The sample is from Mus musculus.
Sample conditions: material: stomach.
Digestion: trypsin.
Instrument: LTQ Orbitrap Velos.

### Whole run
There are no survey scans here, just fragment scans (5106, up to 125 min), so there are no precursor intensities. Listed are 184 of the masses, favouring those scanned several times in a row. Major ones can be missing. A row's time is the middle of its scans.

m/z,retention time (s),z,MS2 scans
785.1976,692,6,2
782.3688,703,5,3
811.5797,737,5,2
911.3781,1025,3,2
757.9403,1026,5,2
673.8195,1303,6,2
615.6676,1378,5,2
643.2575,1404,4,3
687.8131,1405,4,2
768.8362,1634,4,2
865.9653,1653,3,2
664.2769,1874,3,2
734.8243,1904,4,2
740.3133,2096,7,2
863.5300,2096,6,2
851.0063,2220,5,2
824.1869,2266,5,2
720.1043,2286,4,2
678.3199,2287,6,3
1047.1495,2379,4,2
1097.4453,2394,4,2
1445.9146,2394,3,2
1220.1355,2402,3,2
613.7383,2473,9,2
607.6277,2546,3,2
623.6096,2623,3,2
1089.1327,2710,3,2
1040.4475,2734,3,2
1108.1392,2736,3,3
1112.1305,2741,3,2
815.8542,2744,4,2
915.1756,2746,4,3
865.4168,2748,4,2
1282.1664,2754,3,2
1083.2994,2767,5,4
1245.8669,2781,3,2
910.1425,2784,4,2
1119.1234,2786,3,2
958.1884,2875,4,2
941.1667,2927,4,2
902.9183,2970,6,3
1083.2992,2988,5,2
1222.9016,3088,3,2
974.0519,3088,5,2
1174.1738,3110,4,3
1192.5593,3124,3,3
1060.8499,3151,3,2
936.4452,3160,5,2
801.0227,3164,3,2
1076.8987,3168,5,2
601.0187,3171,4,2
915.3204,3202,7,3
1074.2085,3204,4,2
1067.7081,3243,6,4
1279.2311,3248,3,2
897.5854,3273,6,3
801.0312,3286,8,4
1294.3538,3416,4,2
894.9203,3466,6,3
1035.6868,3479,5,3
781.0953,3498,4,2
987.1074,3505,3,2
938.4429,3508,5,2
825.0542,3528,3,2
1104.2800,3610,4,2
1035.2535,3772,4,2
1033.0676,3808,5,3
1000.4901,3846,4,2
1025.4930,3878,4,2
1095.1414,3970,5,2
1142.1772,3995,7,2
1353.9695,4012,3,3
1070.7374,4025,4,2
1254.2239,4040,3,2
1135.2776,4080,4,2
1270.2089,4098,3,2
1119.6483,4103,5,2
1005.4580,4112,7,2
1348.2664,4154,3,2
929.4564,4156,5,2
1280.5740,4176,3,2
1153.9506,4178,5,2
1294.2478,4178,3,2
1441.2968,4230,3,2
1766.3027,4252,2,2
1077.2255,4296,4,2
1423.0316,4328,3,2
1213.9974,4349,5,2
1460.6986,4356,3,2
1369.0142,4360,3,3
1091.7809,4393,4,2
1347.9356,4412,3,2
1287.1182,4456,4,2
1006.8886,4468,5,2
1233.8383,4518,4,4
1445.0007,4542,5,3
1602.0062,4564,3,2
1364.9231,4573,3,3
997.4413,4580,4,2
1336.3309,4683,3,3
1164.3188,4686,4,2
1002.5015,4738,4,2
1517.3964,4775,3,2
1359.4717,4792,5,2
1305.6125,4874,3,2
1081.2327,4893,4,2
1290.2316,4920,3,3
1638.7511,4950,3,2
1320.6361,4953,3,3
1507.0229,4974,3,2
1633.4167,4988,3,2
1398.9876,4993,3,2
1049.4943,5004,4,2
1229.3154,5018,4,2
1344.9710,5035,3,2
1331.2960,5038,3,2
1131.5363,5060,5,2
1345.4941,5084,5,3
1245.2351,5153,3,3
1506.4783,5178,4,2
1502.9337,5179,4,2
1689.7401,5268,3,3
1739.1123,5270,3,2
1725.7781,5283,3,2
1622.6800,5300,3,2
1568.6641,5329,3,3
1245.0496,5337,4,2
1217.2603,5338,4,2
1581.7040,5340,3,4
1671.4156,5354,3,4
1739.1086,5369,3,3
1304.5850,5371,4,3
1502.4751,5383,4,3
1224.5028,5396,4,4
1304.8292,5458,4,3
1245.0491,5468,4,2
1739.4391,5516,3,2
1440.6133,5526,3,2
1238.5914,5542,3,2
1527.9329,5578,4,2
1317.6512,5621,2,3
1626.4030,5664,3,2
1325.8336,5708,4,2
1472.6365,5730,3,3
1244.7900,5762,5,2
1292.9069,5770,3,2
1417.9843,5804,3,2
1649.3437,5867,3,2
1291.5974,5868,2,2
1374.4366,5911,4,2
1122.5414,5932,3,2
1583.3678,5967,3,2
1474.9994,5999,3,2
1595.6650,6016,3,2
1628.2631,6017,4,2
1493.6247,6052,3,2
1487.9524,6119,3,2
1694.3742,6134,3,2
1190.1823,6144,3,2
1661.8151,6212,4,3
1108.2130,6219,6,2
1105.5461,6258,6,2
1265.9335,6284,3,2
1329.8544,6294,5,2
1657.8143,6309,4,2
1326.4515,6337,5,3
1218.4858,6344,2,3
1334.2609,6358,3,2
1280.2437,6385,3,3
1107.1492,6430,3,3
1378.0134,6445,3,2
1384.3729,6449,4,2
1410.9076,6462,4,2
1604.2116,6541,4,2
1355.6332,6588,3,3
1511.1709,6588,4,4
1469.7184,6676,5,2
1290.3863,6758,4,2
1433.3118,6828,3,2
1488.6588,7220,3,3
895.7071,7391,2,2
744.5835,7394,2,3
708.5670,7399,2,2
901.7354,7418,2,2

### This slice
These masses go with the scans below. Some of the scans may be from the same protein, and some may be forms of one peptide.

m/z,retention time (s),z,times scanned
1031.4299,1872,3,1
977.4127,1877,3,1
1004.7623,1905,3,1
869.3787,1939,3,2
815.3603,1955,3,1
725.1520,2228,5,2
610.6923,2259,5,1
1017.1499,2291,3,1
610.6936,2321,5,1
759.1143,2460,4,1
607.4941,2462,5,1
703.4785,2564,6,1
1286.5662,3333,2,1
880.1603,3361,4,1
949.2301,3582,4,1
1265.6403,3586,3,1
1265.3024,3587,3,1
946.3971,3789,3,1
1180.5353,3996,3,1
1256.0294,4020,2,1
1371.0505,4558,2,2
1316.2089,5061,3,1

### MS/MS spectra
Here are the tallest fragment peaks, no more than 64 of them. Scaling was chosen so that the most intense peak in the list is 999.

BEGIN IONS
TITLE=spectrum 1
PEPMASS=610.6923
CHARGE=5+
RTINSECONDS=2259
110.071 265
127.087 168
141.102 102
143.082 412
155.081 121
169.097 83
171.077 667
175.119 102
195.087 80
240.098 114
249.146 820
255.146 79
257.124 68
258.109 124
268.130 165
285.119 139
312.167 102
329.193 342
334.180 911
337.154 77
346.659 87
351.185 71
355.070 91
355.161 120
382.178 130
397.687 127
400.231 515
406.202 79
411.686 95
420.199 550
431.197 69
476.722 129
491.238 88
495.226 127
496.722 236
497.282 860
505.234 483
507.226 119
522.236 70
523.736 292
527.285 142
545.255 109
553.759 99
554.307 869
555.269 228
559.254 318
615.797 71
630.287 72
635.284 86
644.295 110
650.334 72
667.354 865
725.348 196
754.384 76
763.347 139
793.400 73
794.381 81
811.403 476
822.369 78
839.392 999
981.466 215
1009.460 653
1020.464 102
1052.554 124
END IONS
First choice: GHRGFP(ox)GNP(ox)GPP(ox)GSP(ox)GAAGHQGAIGSP(ox)GPAGPR [70%]; or something unlisted [30%]
Ions assigned:
175.119,y1
329.193,y3
400.231,y4
497.282,y5
249.146,y5^2+
554.307,y6
667.354,y7
334.180,y7^2+
754.384,y8
811.403,y9
406.202,y9^2+
1052.554,y12
195.087,b2
351.185,b3
725.348,b7
839.392,b8
420.199,b8^2+
476.722,b9^2+
1009.460,b10
505.234,b10^2+
337.154,b10^3+
553.759,b11^2+
559.254,b18^3+
255.146,y2-NH3
312.167,y3-NH3
793.400,y9-H2O
794.381,y9-NH3
822.369,b8-NH3
411.686,b8-NH3^2+
496.722,b10-NH3^2+
630.287,b13-NH3^2+
981.466,a10
127.087,internal-GP-CO
141.102,internal-PA-CO
143.082,internal-AA
155.081,internal-GP
169.097,internal-PA
171.077,internal-P(ox)G
240.098,internal-P(ox)GS-H2O
257.124,internal-QGA
258.109,internal-P(ox)GS
268.130,internal-P(ox)GP
285.119,internal-P(ox)GN
355.161,internal-PP(ox)GS
110.071,H immonium

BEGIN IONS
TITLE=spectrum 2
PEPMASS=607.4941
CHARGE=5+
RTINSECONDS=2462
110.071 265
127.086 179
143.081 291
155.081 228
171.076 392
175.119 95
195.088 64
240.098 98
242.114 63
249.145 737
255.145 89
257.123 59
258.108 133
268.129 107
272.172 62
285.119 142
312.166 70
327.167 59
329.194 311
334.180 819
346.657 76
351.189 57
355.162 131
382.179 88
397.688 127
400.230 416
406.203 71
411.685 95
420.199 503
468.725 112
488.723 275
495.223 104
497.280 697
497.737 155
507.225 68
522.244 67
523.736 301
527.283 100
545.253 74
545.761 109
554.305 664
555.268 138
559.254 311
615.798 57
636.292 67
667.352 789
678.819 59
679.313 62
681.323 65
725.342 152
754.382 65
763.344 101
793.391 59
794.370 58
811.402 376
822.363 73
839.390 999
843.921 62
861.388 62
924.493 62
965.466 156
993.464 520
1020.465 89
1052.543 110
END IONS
First choice: GHRGFP(ox)GNPGPP(ox)GSP(ox)GAAGHQGAIGSP(ox)GPAGPR [70%]; or something unlisted [30%]
Ions assigned:
175.119,y1
272.172,y2
329.194,y3
400.230,y4
497.280,y5
249.145,y5^2+
554.305,y6
667.352,y7
334.180,y7^2+
754.382,y8
811.402,y9
406.203,y9^2+
924.493,y10
1052.543,y12
843.921,y19^2+
195.088,b2
351.189,b3
725.342,b7
839.390,b8
420.199,b8^2+
468.725,b9^2+
993.464,b10
545.761,b11^2+
255.145,y2-NH3
312.166,y3-NH3
793.391,y9-H2O
794.370,y9-NH3
397.688,y9-NH3^2+
822.363,b8-NH3
411.685,b8-NH3^2+
488.723,b10-NH3^2+
965.466,a10
127.086,internal-PG-CO
143.081,internal-AA
155.081,internal-PG
171.076,internal-P(ox)G
240.098,internal-P(ox)GS-H2O
242.114,internal-P(ox)GA
257.123,internal-QGA
258.108,internal-P(ox)GS
268.129,internal-GPP(ox)
285.119,internal-P(ox)GN
355.162,internal-PP(ox)GS
110.071,H immonium

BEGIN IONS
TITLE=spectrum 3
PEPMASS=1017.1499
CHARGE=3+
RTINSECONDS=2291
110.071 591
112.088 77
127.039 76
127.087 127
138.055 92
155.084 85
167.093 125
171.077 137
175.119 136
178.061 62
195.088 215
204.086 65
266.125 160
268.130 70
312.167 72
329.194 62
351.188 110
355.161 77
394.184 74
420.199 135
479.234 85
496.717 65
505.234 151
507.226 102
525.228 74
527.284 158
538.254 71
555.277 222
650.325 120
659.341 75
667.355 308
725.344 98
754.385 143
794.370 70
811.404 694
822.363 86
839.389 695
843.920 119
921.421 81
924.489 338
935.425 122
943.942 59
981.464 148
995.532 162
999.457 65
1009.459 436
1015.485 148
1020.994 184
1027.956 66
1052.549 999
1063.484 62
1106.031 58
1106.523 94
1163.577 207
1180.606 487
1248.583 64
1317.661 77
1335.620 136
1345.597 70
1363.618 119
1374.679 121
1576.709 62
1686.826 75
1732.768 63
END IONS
First choice: GHRGFP(ox)GNP(ox)GPP(ox)GSP(ox)GAAGHQGAIGSP(ox)GPAGPR [65%]; or something unlisted [35%]
Ions assigned:
175.119,y1
329.194,y3
667.355,y7
754.385,y8
811.404,y9
924.489,y10
995.532,y11
1052.549,y12
1180.606,y13
1317.661,y14
659.341,y14^2+
1374.679,y15
1686.826,y19
843.920,y19^2+
1020.994,y23^2+
1106.031,y25^2+
195.088,b2
351.188,b3
555.277,b5
725.344,b7
839.389,b8
420.199,b8^2+
1009.459,b10
505.234,b10^2+
1106.523,b11
1363.618,b14
1732.768,b19
935.425,b20^2+
999.457,b21^2+
1027.956,b22^2+
1063.484,b23^2+
1248.583,b27^2+
312.167,y3-NH3
794.370,y9-NH3
1163.577,y13-NH3
538.254,b5-NH3
650.325,b6-H2O
822.363,b8-NH3
496.717,b10-NH3^2+
1345.597,b14-H2O
167.093,a2
527.284,a5
981.464,a10
1335.620,a14
171.077,internal-P(ox)G
266.125,internal-HQ
268.130,internal-P(ox)GP
355.161,internal-PP(ox)GS
394.184,internal-AGHQ
525.228,internal-P(ox)GPP(ox)GS
110.071,H immonium
112.088,R-NH3 immonium

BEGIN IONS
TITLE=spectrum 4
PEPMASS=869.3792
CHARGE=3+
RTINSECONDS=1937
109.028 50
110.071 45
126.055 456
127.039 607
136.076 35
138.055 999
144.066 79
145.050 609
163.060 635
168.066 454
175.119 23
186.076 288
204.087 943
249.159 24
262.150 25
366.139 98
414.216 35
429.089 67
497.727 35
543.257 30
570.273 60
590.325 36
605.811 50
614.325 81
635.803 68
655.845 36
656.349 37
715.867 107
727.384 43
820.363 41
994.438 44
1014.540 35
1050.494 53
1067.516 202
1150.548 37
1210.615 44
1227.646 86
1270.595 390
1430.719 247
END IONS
First choice: VN(HexNAc2Hex6)SSLHSQISR [90%]
Ions assigned:
175.119,y1
262.150,y2
590.325,y5
727.384,y6
1014.540,y9
138.055,HexNAc fragment
144.066,HexNAc fragment
168.066,HexNAc-2H2O
186.076,HexNAc-H2O
204.087,HexNAc
366.139,HexHexNAc
614.325,Y0^2+
715.867,Y1^2+
1227.646,Y0
1430.719,Y1
110.071,H immonium

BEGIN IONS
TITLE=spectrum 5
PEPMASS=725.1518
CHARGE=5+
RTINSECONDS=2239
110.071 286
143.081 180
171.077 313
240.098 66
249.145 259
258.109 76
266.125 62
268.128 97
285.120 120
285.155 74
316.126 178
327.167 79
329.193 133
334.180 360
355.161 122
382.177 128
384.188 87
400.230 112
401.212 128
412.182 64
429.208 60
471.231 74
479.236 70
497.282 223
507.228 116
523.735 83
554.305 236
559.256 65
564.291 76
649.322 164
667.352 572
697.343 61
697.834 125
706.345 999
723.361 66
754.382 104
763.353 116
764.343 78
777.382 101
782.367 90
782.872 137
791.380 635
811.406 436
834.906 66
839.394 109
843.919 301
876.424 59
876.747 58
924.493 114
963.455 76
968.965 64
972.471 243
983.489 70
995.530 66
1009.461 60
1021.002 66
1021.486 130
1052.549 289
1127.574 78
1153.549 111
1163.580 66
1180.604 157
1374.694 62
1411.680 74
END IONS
First choice: GSNGIKGH(ox)RGFP(ox)GNP(ox)GPP(ox)GSP(ox)GAAGHQGAIGSP(ox)GPAGPR [40%]; or something unlisted [60%]
Ions assigned:
329.193,y3
400.230,y4
497.282,y5
249.145,y5^2+
554.305,y6
667.352,y7
334.180,y7^2+
754.382,y8
811.406,y9
924.493,y10
995.530,y11
1052.549,y12
1180.604,y13
1374.694,y15
723.361,y16^2+
843.919,y19^2+
972.471,y22^2+
1021.002,y23^2+
316.126,b4
429.208,b5
384.188,b8^2+
1127.574,b11
564.291,b11^2+
649.322,b13^2+
1411.680,b14
706.345,b14^2+
471.231,b14^3+
791.380,b16^2+
1163.580,y13-NH3
834.906,y19-H2O^2+
963.455,y22-H2O^2+
412.182,b5-NH3
697.343,b14-H2O^2+
697.834,b14-NH3^2+
782.367,b16-H2O^2+
782.872,b16-NH3^2+
401.212,a5
143.081,internal-AA
171.077,internal-P(ox)G
240.098,internal-P(ox)GS-H2O
258.109,internal-P(ox)GS
266.125,internal-HQ
268.128,internal-P(ox)GP
285.120,internal-P(ox)GN
285.155,internal-NGI
355.161,internal-PP(ox)GS
507.228,internal-P(ox)GAAGH
110.071,H immonium

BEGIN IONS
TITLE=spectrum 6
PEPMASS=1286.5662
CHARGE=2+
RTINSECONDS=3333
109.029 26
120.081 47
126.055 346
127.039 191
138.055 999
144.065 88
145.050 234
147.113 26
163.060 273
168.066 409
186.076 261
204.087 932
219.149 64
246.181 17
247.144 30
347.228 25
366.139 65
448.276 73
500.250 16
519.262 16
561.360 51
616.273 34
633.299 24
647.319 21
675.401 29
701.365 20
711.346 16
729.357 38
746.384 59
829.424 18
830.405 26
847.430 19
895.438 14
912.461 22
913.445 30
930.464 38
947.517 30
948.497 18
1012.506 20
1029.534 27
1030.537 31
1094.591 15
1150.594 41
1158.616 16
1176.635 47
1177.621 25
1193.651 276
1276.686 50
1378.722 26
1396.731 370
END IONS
First choice: VFGSQN(HexNAc2Hex6)LTTVK [90%]
Ions assigned:
147.113,y1
246.181,y2
347.228,y3
448.276,y4
561.360,y5
675.401,y6
947.517,y9
1094.591,y10
247.144,b2
633.299,b6
746.384,b7
847.430,b8
616.273,b6-NH3
729.357,b7-NH3
829.424,b8-H2O
830.405,b8-NH3
930.464,b9-H2O
1029.534,b10-H2O
219.149,a2
138.055,HexNAc fragment
144.065,HexNAc fragment
168.066,HexNAc-2H2O
186.076,HexNAc-H2O
204.087,HexNAc
366.139,HexHexNAc
1193.651,Y0
1396.731,Y1
120.081,F immonium
1030.537,b10-H2O 13C

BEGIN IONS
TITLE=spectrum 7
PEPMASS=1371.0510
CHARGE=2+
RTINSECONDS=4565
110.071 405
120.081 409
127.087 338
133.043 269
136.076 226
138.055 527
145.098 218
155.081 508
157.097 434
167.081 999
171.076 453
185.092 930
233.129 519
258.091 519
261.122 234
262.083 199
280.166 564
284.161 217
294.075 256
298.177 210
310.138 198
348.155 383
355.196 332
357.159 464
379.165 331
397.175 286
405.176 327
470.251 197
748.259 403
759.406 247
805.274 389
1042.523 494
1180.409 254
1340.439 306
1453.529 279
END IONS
First choice: ETPSLGPYSPC(cam)VLC(cam)TC(cam)NGHSETC(cam)D [90%]
Ions assigned:
294.075,y2
748.259,y6
805.274,y7
1180.409,y10
1340.439,y11
1453.529,y12
310.138,b3-H2O
397.175,b4-H2O
280.166,internal-PSL-H2O
298.177,internal-PSL
348.155,internal-PYS
357.159,internal-PC(cam)V
405.176,internal-GPYS
110.071,H immonium
133.043,C(cam) immonium
136.076,Y immonium

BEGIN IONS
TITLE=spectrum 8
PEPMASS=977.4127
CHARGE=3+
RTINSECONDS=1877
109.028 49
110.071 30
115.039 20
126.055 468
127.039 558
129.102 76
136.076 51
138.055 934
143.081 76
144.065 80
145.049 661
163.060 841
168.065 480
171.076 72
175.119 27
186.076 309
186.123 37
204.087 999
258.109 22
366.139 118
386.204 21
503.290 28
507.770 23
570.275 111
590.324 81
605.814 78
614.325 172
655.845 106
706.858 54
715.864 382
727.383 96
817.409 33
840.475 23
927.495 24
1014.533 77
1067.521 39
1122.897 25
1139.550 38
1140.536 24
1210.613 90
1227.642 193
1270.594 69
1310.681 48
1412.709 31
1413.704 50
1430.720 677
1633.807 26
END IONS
First choice: VN(HexNAc2Hex8)SSLHSQISR [90%]
Ions assigned:
175.119,y1
503.290,y4
590.324,y5
727.383,y6
840.475,y7
927.495,y8
1014.533,y9
507.770,y9^2+
186.123,a2
138.055,HexNAc fragment
144.065,HexNAc fragment
168.065,HexNAc-2H2O
186.076,HexNAc-H2O
204.087,HexNAc
366.139,HexHexNAc
614.325,Y0^2+
715.864,Y1^2+
817.409,Y2^2+
1227.642,Y0
1430.720,Y1
1633.807,Y2
110.071,H immonium

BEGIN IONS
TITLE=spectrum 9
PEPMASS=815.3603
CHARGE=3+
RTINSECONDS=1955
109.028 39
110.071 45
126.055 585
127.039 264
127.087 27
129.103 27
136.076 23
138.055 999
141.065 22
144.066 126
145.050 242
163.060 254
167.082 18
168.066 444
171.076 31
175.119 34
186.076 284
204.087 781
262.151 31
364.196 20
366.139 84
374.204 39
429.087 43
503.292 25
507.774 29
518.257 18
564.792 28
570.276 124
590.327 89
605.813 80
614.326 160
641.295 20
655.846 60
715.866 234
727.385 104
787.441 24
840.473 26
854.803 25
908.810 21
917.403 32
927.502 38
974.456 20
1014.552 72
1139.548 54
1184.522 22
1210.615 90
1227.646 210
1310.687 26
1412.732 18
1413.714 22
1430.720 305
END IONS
First choice: VN(HexNAc2Hex5)SSLHSQISR [90%]
Ions assigned:
175.119,y1
262.151,y2
503.292,y4
590.327,y5
727.385,y6
364.196,y6^2+
840.473,y7
927.502,y8
507.774,y9^2+
564.792,y10^2+
138.055,HexNAc fragment
144.066,HexNAc fragment
168.066,HexNAc-2H2O
186.076,HexNAc-H2O
204.087,HexNAc
366.139,HexHexNAc
614.326,Y0^2+
715.866,Y1^2+
1227.646,Y0
1430.720,Y1
110.071,H immonium

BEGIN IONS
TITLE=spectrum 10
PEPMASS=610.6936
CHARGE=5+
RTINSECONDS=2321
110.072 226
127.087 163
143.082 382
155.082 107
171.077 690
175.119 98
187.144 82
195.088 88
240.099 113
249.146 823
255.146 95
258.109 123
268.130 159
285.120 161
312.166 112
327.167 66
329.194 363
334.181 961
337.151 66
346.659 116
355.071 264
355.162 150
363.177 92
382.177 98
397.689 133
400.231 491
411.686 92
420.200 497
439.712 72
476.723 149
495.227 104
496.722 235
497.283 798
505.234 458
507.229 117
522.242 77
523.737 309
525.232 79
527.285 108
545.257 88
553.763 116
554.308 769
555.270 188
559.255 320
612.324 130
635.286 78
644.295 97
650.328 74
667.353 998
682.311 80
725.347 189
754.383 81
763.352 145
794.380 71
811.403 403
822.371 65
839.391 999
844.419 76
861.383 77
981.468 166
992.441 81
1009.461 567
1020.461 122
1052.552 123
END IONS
First choice: GHRGFP(ox)GNP(ox)GPP(ox)GSP(ox)GAAGHQGAIGSP(ox)GPAGPR [70%]; or something unlisted [30%]
Ions assigned:
175.119,y1
329.194,y3
400.231,y4
497.283,y5
249.146,y5^2+
554.308,y6
667.353,y7
334.181,y7^2+
754.383,y8
811.403,y9
1052.552,y12
195.088,b2
725.347,b7
363.177,b7^2+
839.391,b8
420.200,b8^2+
476.723,b9^2+
1009.461,b10
505.234,b10^2+
553.763,b11^2+
682.311,b14^2+
559.255,b18^3+
255.146,y2-NH3
312.166,y3-NH3
794.380,y9-NH3
397.689,y9-NH3^2+
822.371,b8-NH3
411.686,b8-NH3^2+
992.441,b10-NH3
496.722,b10-NH3^2+
981.468,a10
127.087,internal-GP-CO
143.082,internal-AA
155.082,internal-GP
171.077,internal-P(ox)G
240.099,internal-P(ox)GS-H2O
258.109,internal-P(ox)GS
268.130,internal-P(ox)GP
285.120,internal-P(ox)GN
355.162,internal-PP(ox)GS
507.229,internal-P(ox)GAAGH
525.232,internal-P(ox)GPP(ox)GS
110.072,H immonium

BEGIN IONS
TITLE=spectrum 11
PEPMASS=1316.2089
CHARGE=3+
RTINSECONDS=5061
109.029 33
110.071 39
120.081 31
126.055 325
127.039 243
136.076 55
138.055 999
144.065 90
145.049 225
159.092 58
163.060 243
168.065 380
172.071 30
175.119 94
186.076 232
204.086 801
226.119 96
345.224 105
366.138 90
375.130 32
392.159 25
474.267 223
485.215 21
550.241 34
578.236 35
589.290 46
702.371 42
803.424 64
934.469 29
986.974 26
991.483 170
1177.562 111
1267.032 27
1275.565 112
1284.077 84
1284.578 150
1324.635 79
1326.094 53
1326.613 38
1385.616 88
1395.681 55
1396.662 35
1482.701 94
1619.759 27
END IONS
First choice: GNYGWQAGN(HexNAc2Hex6)HSAFWGMTLDEGIR selected as M+1 [90%]
Ions assigned:
175.119,y1
345.224,y3
474.267,y4
589.290,y5
702.371,y6
803.424,y7
934.469,y8
991.483,y9
1177.562,y10
1324.635,y11
1395.681,y12
1482.701,y13
1619.759,y14
172.071,b2
392.159,b4
578.236,b5
375.130,b4-NH3
550.241,a5
138.055,HexNAc fragment
144.065,HexNAc fragment
168.065,HexNAc-2H2O
186.076,HexNAc-H2O
204.086,HexNAc
366.138,HexHexNAc
1284.077,Y0^2+
1385.616,Y1^2+
110.071,H immonium
120.081,F immonium
136.076,Y immonium
159.092,W immonium
1284.578,Y0^2+ 13C

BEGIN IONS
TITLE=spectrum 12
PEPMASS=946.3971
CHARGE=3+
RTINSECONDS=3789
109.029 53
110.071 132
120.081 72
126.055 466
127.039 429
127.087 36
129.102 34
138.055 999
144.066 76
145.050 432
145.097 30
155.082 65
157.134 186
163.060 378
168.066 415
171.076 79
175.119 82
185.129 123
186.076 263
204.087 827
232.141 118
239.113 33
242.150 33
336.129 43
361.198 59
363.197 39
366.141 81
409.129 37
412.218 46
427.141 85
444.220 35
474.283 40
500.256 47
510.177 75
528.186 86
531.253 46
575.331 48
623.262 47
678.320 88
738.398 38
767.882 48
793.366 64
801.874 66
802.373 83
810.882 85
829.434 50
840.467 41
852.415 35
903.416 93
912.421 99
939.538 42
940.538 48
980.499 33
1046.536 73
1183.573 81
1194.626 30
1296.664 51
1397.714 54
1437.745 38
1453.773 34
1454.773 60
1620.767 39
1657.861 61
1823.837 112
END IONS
First choice: EC(cam)HTIQN(HexNAc2Hex5)YTLWR [90%]
Ions assigned:
175.119,y1
361.198,y2
474.283,y3
575.331,y4
738.398,y5
980.499,y7
1194.626,y9
427.141,b3
409.129,b3-H2O
510.177,b4-H2O
623.262,b5-H2O
138.055,HexNAc fragment
144.066,HexNAc fragment
168.066,HexNAc-2H2O
186.076,HexNAc-H2O
204.087,HexNAc
366.141,HexHexNAc
528.186,Hex2HexNAc
810.882,Y0^2+
912.421,Y1^2+
1620.767,Y0
1823.837,Y1
239.113,internal-HT
242.150,internal-IQ
110.071,H immonium

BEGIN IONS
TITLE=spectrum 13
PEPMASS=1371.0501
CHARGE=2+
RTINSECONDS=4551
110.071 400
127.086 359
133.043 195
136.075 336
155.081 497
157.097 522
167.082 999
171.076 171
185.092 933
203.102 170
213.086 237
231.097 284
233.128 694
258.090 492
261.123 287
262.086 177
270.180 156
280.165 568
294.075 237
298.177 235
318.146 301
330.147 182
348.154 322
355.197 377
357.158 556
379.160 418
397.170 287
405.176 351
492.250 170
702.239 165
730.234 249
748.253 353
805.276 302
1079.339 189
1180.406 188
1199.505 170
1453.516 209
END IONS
The same precursor as scan 7 and at about the same time. Recurring here: that scan's y2, y6, y7, y10 and y12.
First choice: ETPSLGPYSPC(cam)VLC(cam)TC(cam)NGHSETC(cam)D [90%]
Ions assigned:
294.075,y2
748.253,y6
805.276,y7
1079.339,y9
1180.406,y10
1453.516,y12
231.097,b2
730.234,y6-H2O
213.086,b2-H2O
397.170,b4-H2O
203.102,a2
280.165,internal-PSL-H2O
298.177,internal-PSL
318.146,internal-GPY
330.147,internal-PYS-H2O
348.154,internal-PYS
355.197,internal-PSLG
357.158,internal-PC(cam)V
405.176,internal-GPYS
110.071,H immonium
133.043,C(cam) immonium
136.075,Y immonium

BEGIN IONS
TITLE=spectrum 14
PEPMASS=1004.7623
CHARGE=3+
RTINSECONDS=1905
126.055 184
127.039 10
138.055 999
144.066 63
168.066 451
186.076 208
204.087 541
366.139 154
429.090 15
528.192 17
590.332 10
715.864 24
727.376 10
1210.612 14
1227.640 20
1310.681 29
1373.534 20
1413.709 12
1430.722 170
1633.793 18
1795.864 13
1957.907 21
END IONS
First choice: VN(HexNAc4Hex6)SSLHSQISR [90%]
Ions assigned:
590.332,y5
727.376,y6
138.055,HexNAc fragment
144.066,HexNAc fragment
168.066,HexNAc-2H2O
186.076,HexNAc-H2O
204.087,HexNAc
366.139,HexHexNAc
528.192,Hex2HexNAc
715.864,Y1^2+
1227.640,Y0
1430.722,Y1
1633.793,Y2
1795.864,Y3
1957.907,Y4

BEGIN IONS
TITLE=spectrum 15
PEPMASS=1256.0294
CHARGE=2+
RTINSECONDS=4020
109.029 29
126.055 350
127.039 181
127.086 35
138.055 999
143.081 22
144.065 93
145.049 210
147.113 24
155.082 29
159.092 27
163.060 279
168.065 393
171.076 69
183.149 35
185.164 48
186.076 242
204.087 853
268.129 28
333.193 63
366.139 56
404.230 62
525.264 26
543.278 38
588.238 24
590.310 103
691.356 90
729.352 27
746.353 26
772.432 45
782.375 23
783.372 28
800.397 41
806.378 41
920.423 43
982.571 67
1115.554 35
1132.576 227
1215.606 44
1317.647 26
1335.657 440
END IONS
First choice: VIN(HexNAc2Hex6)DTWAWK [90%]
Ions assigned:
147.113,y1
333.193,y2
404.230,y3
590.310,y4
691.356,y5
806.378,y6
920.423,y7
543.278,b5
729.352,b6
800.397,b7
525.264,b5-H2O
782.375,b7-H2O
783.372,b7-NH3
185.164,a2
138.055,HexNAc fragment
144.065,HexNAc fragment
168.065,HexNAc-2H2O
186.076,HexNAc-H2O
204.087,HexNAc
366.139,HexHexNAc
1132.576,Y0
1335.657,Y1
159.092,W immonium

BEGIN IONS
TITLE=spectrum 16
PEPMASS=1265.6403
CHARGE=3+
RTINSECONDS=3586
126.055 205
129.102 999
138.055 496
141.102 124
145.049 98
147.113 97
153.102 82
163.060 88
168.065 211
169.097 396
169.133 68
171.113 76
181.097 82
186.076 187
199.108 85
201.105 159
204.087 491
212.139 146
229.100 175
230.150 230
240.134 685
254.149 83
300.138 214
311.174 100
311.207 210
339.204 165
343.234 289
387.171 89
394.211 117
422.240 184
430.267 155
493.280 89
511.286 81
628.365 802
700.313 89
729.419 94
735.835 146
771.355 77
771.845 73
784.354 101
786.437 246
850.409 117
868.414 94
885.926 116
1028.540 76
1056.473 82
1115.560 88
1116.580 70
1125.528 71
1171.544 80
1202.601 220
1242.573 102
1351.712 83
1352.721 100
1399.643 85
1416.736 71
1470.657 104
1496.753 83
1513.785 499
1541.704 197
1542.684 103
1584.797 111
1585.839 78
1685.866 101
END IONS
First choice: TKPMASVSNAHTSSTQAAPAAVTAPTLSSNQGTPTSPVK selected as M+1 [90%]
Ions assigned:
147.113,y1
343.234,y3
430.267,y4
628.365,y6
729.419,y7
786.437,y8
1028.540,y10
1115.560,y11
1202.601,y12
1416.736,y14
1513.785,y15
1685.866,y17
1496.753,y31^2+
230.150,b2
850.409,b17^2+
885.926,b18^2+
129.102,y1-H2O
212.139,b2-H2O
240.134,internal-AAP
300.138,internal-PMA
311.174,internal-AAPA
339.204,internal-PAAV
387.171,internal-PMAS
511.286,internal-PAAVTA

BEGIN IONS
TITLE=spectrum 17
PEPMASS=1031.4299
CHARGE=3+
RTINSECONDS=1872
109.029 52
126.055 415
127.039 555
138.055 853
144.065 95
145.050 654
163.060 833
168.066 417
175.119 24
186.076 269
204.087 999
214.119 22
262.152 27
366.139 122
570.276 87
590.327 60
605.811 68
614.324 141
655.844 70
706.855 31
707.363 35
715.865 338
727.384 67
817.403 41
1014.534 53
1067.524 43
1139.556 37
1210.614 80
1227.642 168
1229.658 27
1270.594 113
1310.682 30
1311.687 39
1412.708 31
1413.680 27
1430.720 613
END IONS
First choice: VN(HexNAc2Hex9)SSLHSQISR [90%]
Ions assigned:
175.119,y1
262.152,y2
590.327,y5
727.384,y6
1014.534,y9
214.119,b2
138.055,HexNAc fragment
144.065,HexNAc fragment
168.066,HexNAc-2H2O
186.076,HexNAc-H2O
204.087,HexNAc
366.139,HexHexNAc
614.324,Y0^2+
715.865,Y1^2+
817.403,Y2^2+
1227.642,Y0
1430.720,Y1

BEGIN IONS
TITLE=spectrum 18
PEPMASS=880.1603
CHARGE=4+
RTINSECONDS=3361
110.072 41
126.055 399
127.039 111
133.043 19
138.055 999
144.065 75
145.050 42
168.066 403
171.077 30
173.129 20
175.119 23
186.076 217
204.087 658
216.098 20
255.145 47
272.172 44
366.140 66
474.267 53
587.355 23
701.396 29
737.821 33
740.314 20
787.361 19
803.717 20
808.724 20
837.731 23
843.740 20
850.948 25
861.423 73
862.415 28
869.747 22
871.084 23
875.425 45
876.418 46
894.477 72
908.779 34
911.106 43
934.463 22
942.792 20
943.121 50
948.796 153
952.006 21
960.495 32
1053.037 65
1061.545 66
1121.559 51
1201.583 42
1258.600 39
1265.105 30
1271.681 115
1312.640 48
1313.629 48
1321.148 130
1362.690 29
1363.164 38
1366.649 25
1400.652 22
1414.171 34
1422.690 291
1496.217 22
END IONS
First choice: ISQNC(cam)HNSSSRVPITVC(cam)NLTTPR with an N-glycan of about 876 Da, composition not settled [90%]
Ions assigned:
175.119,y1
272.172,y2
474.267,y4
587.355,y5
701.396,y6
861.423,y7
960.495,y8
1061.545,y9
1271.681,y11
894.477,y16^2+
740.314,b6
255.145,y2-NH3
173.129,a2
138.055,HexNAc fragment
144.065,HexNAc fragment
168.066,HexNAc-2H2O
186.076,HexNAc-H2O
204.087,HexNAc
366.140,HexHexNAc
948.796,Y1^3+
1321.148,Y0^2+
1422.690,Y1^2+
216.098,internal-SQ
110.072,H immonium
133.043,C(cam) immonium

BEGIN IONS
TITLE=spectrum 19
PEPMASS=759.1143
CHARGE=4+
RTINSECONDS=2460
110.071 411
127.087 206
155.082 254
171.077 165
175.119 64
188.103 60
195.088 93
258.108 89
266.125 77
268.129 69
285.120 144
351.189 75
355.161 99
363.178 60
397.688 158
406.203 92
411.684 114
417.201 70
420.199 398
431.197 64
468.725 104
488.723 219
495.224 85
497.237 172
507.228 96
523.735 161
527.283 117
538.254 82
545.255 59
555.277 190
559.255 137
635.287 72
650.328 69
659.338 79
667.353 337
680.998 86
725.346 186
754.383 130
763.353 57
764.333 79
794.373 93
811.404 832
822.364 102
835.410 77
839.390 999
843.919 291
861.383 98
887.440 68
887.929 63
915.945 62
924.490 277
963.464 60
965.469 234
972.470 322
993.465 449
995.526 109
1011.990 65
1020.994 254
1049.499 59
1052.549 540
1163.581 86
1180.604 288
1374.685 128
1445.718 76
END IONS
First choice: GHRGFP(ox)GNPGPP(ox)GSP(ox)GAAGHQGAIGSP(ox)GPAGPR [65%]; or something unlisted [35%]
Ions assigned:
175.119,y1
667.353,y7
754.383,y8
811.404,y9
406.203,y9^2+
924.490,y10
995.526,y11
1052.549,y12
1180.604,y13
659.338,y14^2+
1374.685,y15
1445.718,y16
843.919,y19^2+
887.440,y20^2+
915.945,y21^2+
972.470,y22^2+
1020.994,y23^2+
680.998,y23^3+
1049.499,y24^2+
195.088,b2
351.189,b3
555.277,b5
725.346,b7
363.178,b7^2+
839.390,b8
420.199,b8^2+
468.725,b9^2+
993.465,b10
497.237,b10^2+
794.373,y9-NH3
397.688,y9-NH3^2+
1163.581,y13-NH3
835.410,y19-NH3^2+
963.464,y22-H2O^2+
1011.990,y23-H2O^2+
538.254,b5-NH3
822.364,b8-NH3
411.684,b8-NH3^2+
488.723,b10-NH3^2+
527.283,a5
965.469,a10
127.087,internal-PG-CO
155.082,internal-PG
171.077,internal-P(ox)G
258.108,internal-P(ox)GS
266.125,internal-HQ
268.129,internal-GPP(ox)
285.120,internal-P(ox)GN
355.161,internal-PP(ox)GS
507.228,internal-P(ox)GAAGH
110.071,H immonium

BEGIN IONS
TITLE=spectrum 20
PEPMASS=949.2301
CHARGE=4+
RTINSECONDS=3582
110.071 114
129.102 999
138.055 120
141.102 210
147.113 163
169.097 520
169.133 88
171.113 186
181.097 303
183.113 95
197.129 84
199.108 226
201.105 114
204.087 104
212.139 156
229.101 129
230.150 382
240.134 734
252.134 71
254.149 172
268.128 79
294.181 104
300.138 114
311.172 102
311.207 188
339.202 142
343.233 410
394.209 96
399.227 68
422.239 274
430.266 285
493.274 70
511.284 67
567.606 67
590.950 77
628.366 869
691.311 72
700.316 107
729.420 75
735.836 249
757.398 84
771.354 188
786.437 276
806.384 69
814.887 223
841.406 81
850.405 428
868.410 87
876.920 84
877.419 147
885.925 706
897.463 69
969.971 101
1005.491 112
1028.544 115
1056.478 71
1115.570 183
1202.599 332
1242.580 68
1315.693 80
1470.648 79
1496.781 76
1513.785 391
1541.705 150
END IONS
First choice: TKPMASVSNAHTSSTQAAPAAVTAPTLSSNQGTPTSPVK [90%]
Ions assigned:
147.113,y1
343.233,y3
430.266,y4
628.366,y6
729.420,y7
786.437,y8
1028.544,y10
1115.570,y11
1202.599,y12
1315.693,y13
1513.785,y15
757.398,y15^2+
230.150,b2
814.887,b16^2+
850.405,b17^2+
885.925,b18^2+
590.950,b18^3+
969.971,b20^2+
1005.491,b21^2+
129.102,y1-H2O
897.463,y9-NH3
212.139,b2-H2O
806.384,b16-NH3^2+
841.406,b17-H2O^2+
876.920,b18-H2O^2+
877.419,b18-NH3^2+
141.102,internal-AP-CO
169.097,internal-AP
169.133,internal-PV-CO
171.113,internal-AV
181.097,internal-PT-H2O
197.129,internal-PV
199.108,internal-PT
201.105,internal-PM-CO
229.101,internal-PM
240.134,internal-AAP
300.138,internal-PMA
311.172,internal-AAPA
339.202,internal-PAAV
399.227,internal-PTLS
511.284,internal-PAAVTA
110.071,H immonium

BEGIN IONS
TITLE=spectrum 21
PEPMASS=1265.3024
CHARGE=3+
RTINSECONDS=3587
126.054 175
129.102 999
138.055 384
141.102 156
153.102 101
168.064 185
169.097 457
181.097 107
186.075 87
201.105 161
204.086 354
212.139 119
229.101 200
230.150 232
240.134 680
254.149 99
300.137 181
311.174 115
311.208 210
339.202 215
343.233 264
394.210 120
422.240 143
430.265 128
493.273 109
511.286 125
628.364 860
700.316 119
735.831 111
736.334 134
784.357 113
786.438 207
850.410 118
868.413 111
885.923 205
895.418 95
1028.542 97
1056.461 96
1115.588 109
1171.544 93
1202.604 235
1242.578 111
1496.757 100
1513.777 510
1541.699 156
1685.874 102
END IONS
Same neutral mass as scan 20, in a different charge state and at about the same time. Recurring here: scan 20's y3, y4, y6, y8, y10, y11, y12 and y15.
First choice: TKPMASVSNAHTSSTQAAPAAVTAPTLSSNQGTPTSPVK [90%]
Ions assigned:
343.233,y3
430.265,y4
628.364,y6
786.438,y8
1028.542,y10
1115.588,y11
1202.604,y12
1513.777,y15
1685.874,y17
1496.757,y31^2+
230.150,b2
850.410,b17^2+
885.923,b18^2+
129.102,y1-H2O
212.139,b2-H2O
240.134,internal-AAP
300.137,internal-PMA
311.174,internal-AAPA
339.202,internal-PAAV
511.286,internal-PAAVTA

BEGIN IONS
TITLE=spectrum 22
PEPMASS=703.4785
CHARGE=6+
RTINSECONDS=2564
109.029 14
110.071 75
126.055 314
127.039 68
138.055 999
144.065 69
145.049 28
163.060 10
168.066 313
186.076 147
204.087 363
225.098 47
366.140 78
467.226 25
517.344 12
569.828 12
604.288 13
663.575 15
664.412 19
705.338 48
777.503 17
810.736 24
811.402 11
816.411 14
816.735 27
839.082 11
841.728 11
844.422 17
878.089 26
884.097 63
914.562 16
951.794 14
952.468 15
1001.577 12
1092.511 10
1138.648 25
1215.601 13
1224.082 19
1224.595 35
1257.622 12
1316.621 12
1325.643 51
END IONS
First choice: HSIEHFNNNTDHSHLFTLRK, glycosylated (about 1769 Da of glycan, composition uncertain) [90%]
Ions assigned:
517.344,y4
664.412,y5
777.503,y6
914.562,y7
1001.577,y8
1138.648,y9
569.828,y9^2+
225.098,b2
467.226,b4
604.288,b5
138.055,HexNAc fragment
144.065,HexNAc fragment
168.066,HexNAc-2H2O
186.076,HexNAc-H2O
204.087,HexNAc
366.140,HexHexNAc
816.411,Y0^3+
884.097,Y1^3+
951.794,Y2^3+
1224.082,Y0^2+
1325.643,Y1^2+
110.071,H immonium

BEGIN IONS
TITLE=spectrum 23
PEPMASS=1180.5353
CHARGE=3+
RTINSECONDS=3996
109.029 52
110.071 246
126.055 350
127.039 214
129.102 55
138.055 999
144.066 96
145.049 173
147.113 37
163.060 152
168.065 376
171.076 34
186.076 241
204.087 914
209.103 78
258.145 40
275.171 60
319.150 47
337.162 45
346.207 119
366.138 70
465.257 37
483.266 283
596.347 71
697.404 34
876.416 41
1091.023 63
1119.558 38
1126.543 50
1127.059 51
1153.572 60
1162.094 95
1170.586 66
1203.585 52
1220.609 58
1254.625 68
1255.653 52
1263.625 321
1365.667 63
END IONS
First choice: ADGSFRLEN(HexNAc2Hex5)ITTGTYTIHAQK [90%]
Ions assigned:
147.113,y1
275.171,y2
346.207,y3
483.266,y4
596.347,y5
697.404,y6
1119.558,y10
1220.609,y11
876.416,b8
129.102,y1-H2O
258.145,y2-NH3
465.257,y4-H2O
1203.585,y11-NH3
138.055,HexNAc fragment
144.066,HexNAc fragment
168.065,HexNAc-2H2O
186.076,HexNAc-H2O
204.087,HexNAc
366.138,HexHexNAc
1162.094,Y0^2+
1263.625,Y1^2+
209.103,internal-HA
337.162,internal-HAQ
110.071,H immonium

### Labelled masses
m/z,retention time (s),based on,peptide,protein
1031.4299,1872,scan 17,VN(HexNAc2Hex9)SSLHSQISR,Lamc1
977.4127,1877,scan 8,VN(HexNAc2Hex8)SSLHSQISR,Lamc1
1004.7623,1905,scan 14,VN(HexNAc4Hex6)SSLHSQISR,Lamc1
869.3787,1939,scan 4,VN(HexNAc2Hex6)SSLHSQISR,Lamc1
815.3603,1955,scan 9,VN(HexNAc2Hex5)SSLHSQISR,Lamc1
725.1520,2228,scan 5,GSNGIKGH(ox)RGFP(ox)GNP(ox)GPP(ox)GSP(ox)GAAGHQGAIGSP(ox)GPAGPR (only a guess),"Col3a1, if the peptide is right"
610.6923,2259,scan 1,GHRGFP(ox)GNP(ox)GPP(ox)GSP(ox)GAAGHQGAIGSP(ox)GPAGPR (uncertain),"Col3a1, if the peptide is right"
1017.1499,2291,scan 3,GHRGFP(ox)GNP(ox)GPP(ox)GSP(ox)GAAGHQGAIGSP(ox)GPAGPR (uncertain),"Col3a1, if the peptide is right"
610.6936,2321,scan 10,GHRGFP(ox)GNP(ox)GPP(ox)GSP(ox)GAAGHQGAIGSP(ox)GPAGPR (uncertain),"Col3a1, if the peptide is right"
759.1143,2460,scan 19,GHRGFP(ox)GNPGPP(ox)GSP(ox)GAAGHQGAIGSP(ox)GPAGPR (uncertain),"Col3a1, if the peptide is right"
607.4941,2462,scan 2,GHRGFP(ox)GNPGPP(ox)GSP(ox)GAAGHQGAIGSP(ox)GPAGPR (uncertain),"Col3a1, if the peptide is right"
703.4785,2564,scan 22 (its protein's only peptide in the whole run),"HSIEHFNNNTDHSHLFTLRK, glycosylated (about 1769 Da of glycan, composition uncertain)",Kng1 (rests on one peptide)
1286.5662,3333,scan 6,VFGSQN(HexNAc2Hex6)LTTVK,Hyou1
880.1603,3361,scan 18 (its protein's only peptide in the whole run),"ISQNC(cam)HNSSSRVPITVC(cam)NLTTPR, glycosylated (about 876 Da of glycan, composition uncertain)",Ear6 (rests on one peptide)
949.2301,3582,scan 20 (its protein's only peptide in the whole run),TKPMASVSNAHTSSTQAAPAAVTAPTLSSNQGTPTSPVK,Ppp1r12a (rests on one peptide)
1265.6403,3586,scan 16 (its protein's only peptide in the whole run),TKPMASVSNAHTSSTQAAPAAVTAPTLSSNQGTPTSPVK selected as M+1,Ppp1r12a (rests on one peptide)
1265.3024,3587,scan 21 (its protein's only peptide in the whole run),TKPMASVSNAHTSSTQAAPAAVTAPTLSSNQGTPTSPVK,Ppp1r12a (rests on one peptide)
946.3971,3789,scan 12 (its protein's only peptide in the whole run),EC(cam)HTIQN(HexNAc2Hex5)YTLWR,Ctsz (rests on one peptide)
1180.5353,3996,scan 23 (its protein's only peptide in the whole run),ADGSFRLEN(HexNAc2Hex5)ITTGTYTIHAQK,Nomo1 (rests on one peptide)
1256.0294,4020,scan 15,VIN(HexNAc2Hex6)DTWAWK,Hyou1
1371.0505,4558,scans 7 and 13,ETPSLGPYSPC(cam)VLC(cam)TC(cam)NGHSETC(cam)D,Lamc1
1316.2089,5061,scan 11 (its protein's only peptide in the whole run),GNYGWQAGN(HexNAc2Hex6)HSAFWGMTLDEGIR selected as M+1,Tinagl1 (rests on one peptide)

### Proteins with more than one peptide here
- Scans 4, 7, 8, 9, 13, 14 and 17: 2 peptides of Laminin subunit gamma-1 (Lamc1, P02468). These scans cover residues 709-732 and 1104-1114 of its 1607 residues.
- Scans 6 and 15: 2 peptides of Hypoxia up-regulated protein 1 (Hyou1, Q9JKR6). These scans cover residues 510-520 and 860-868 of its 999 residues.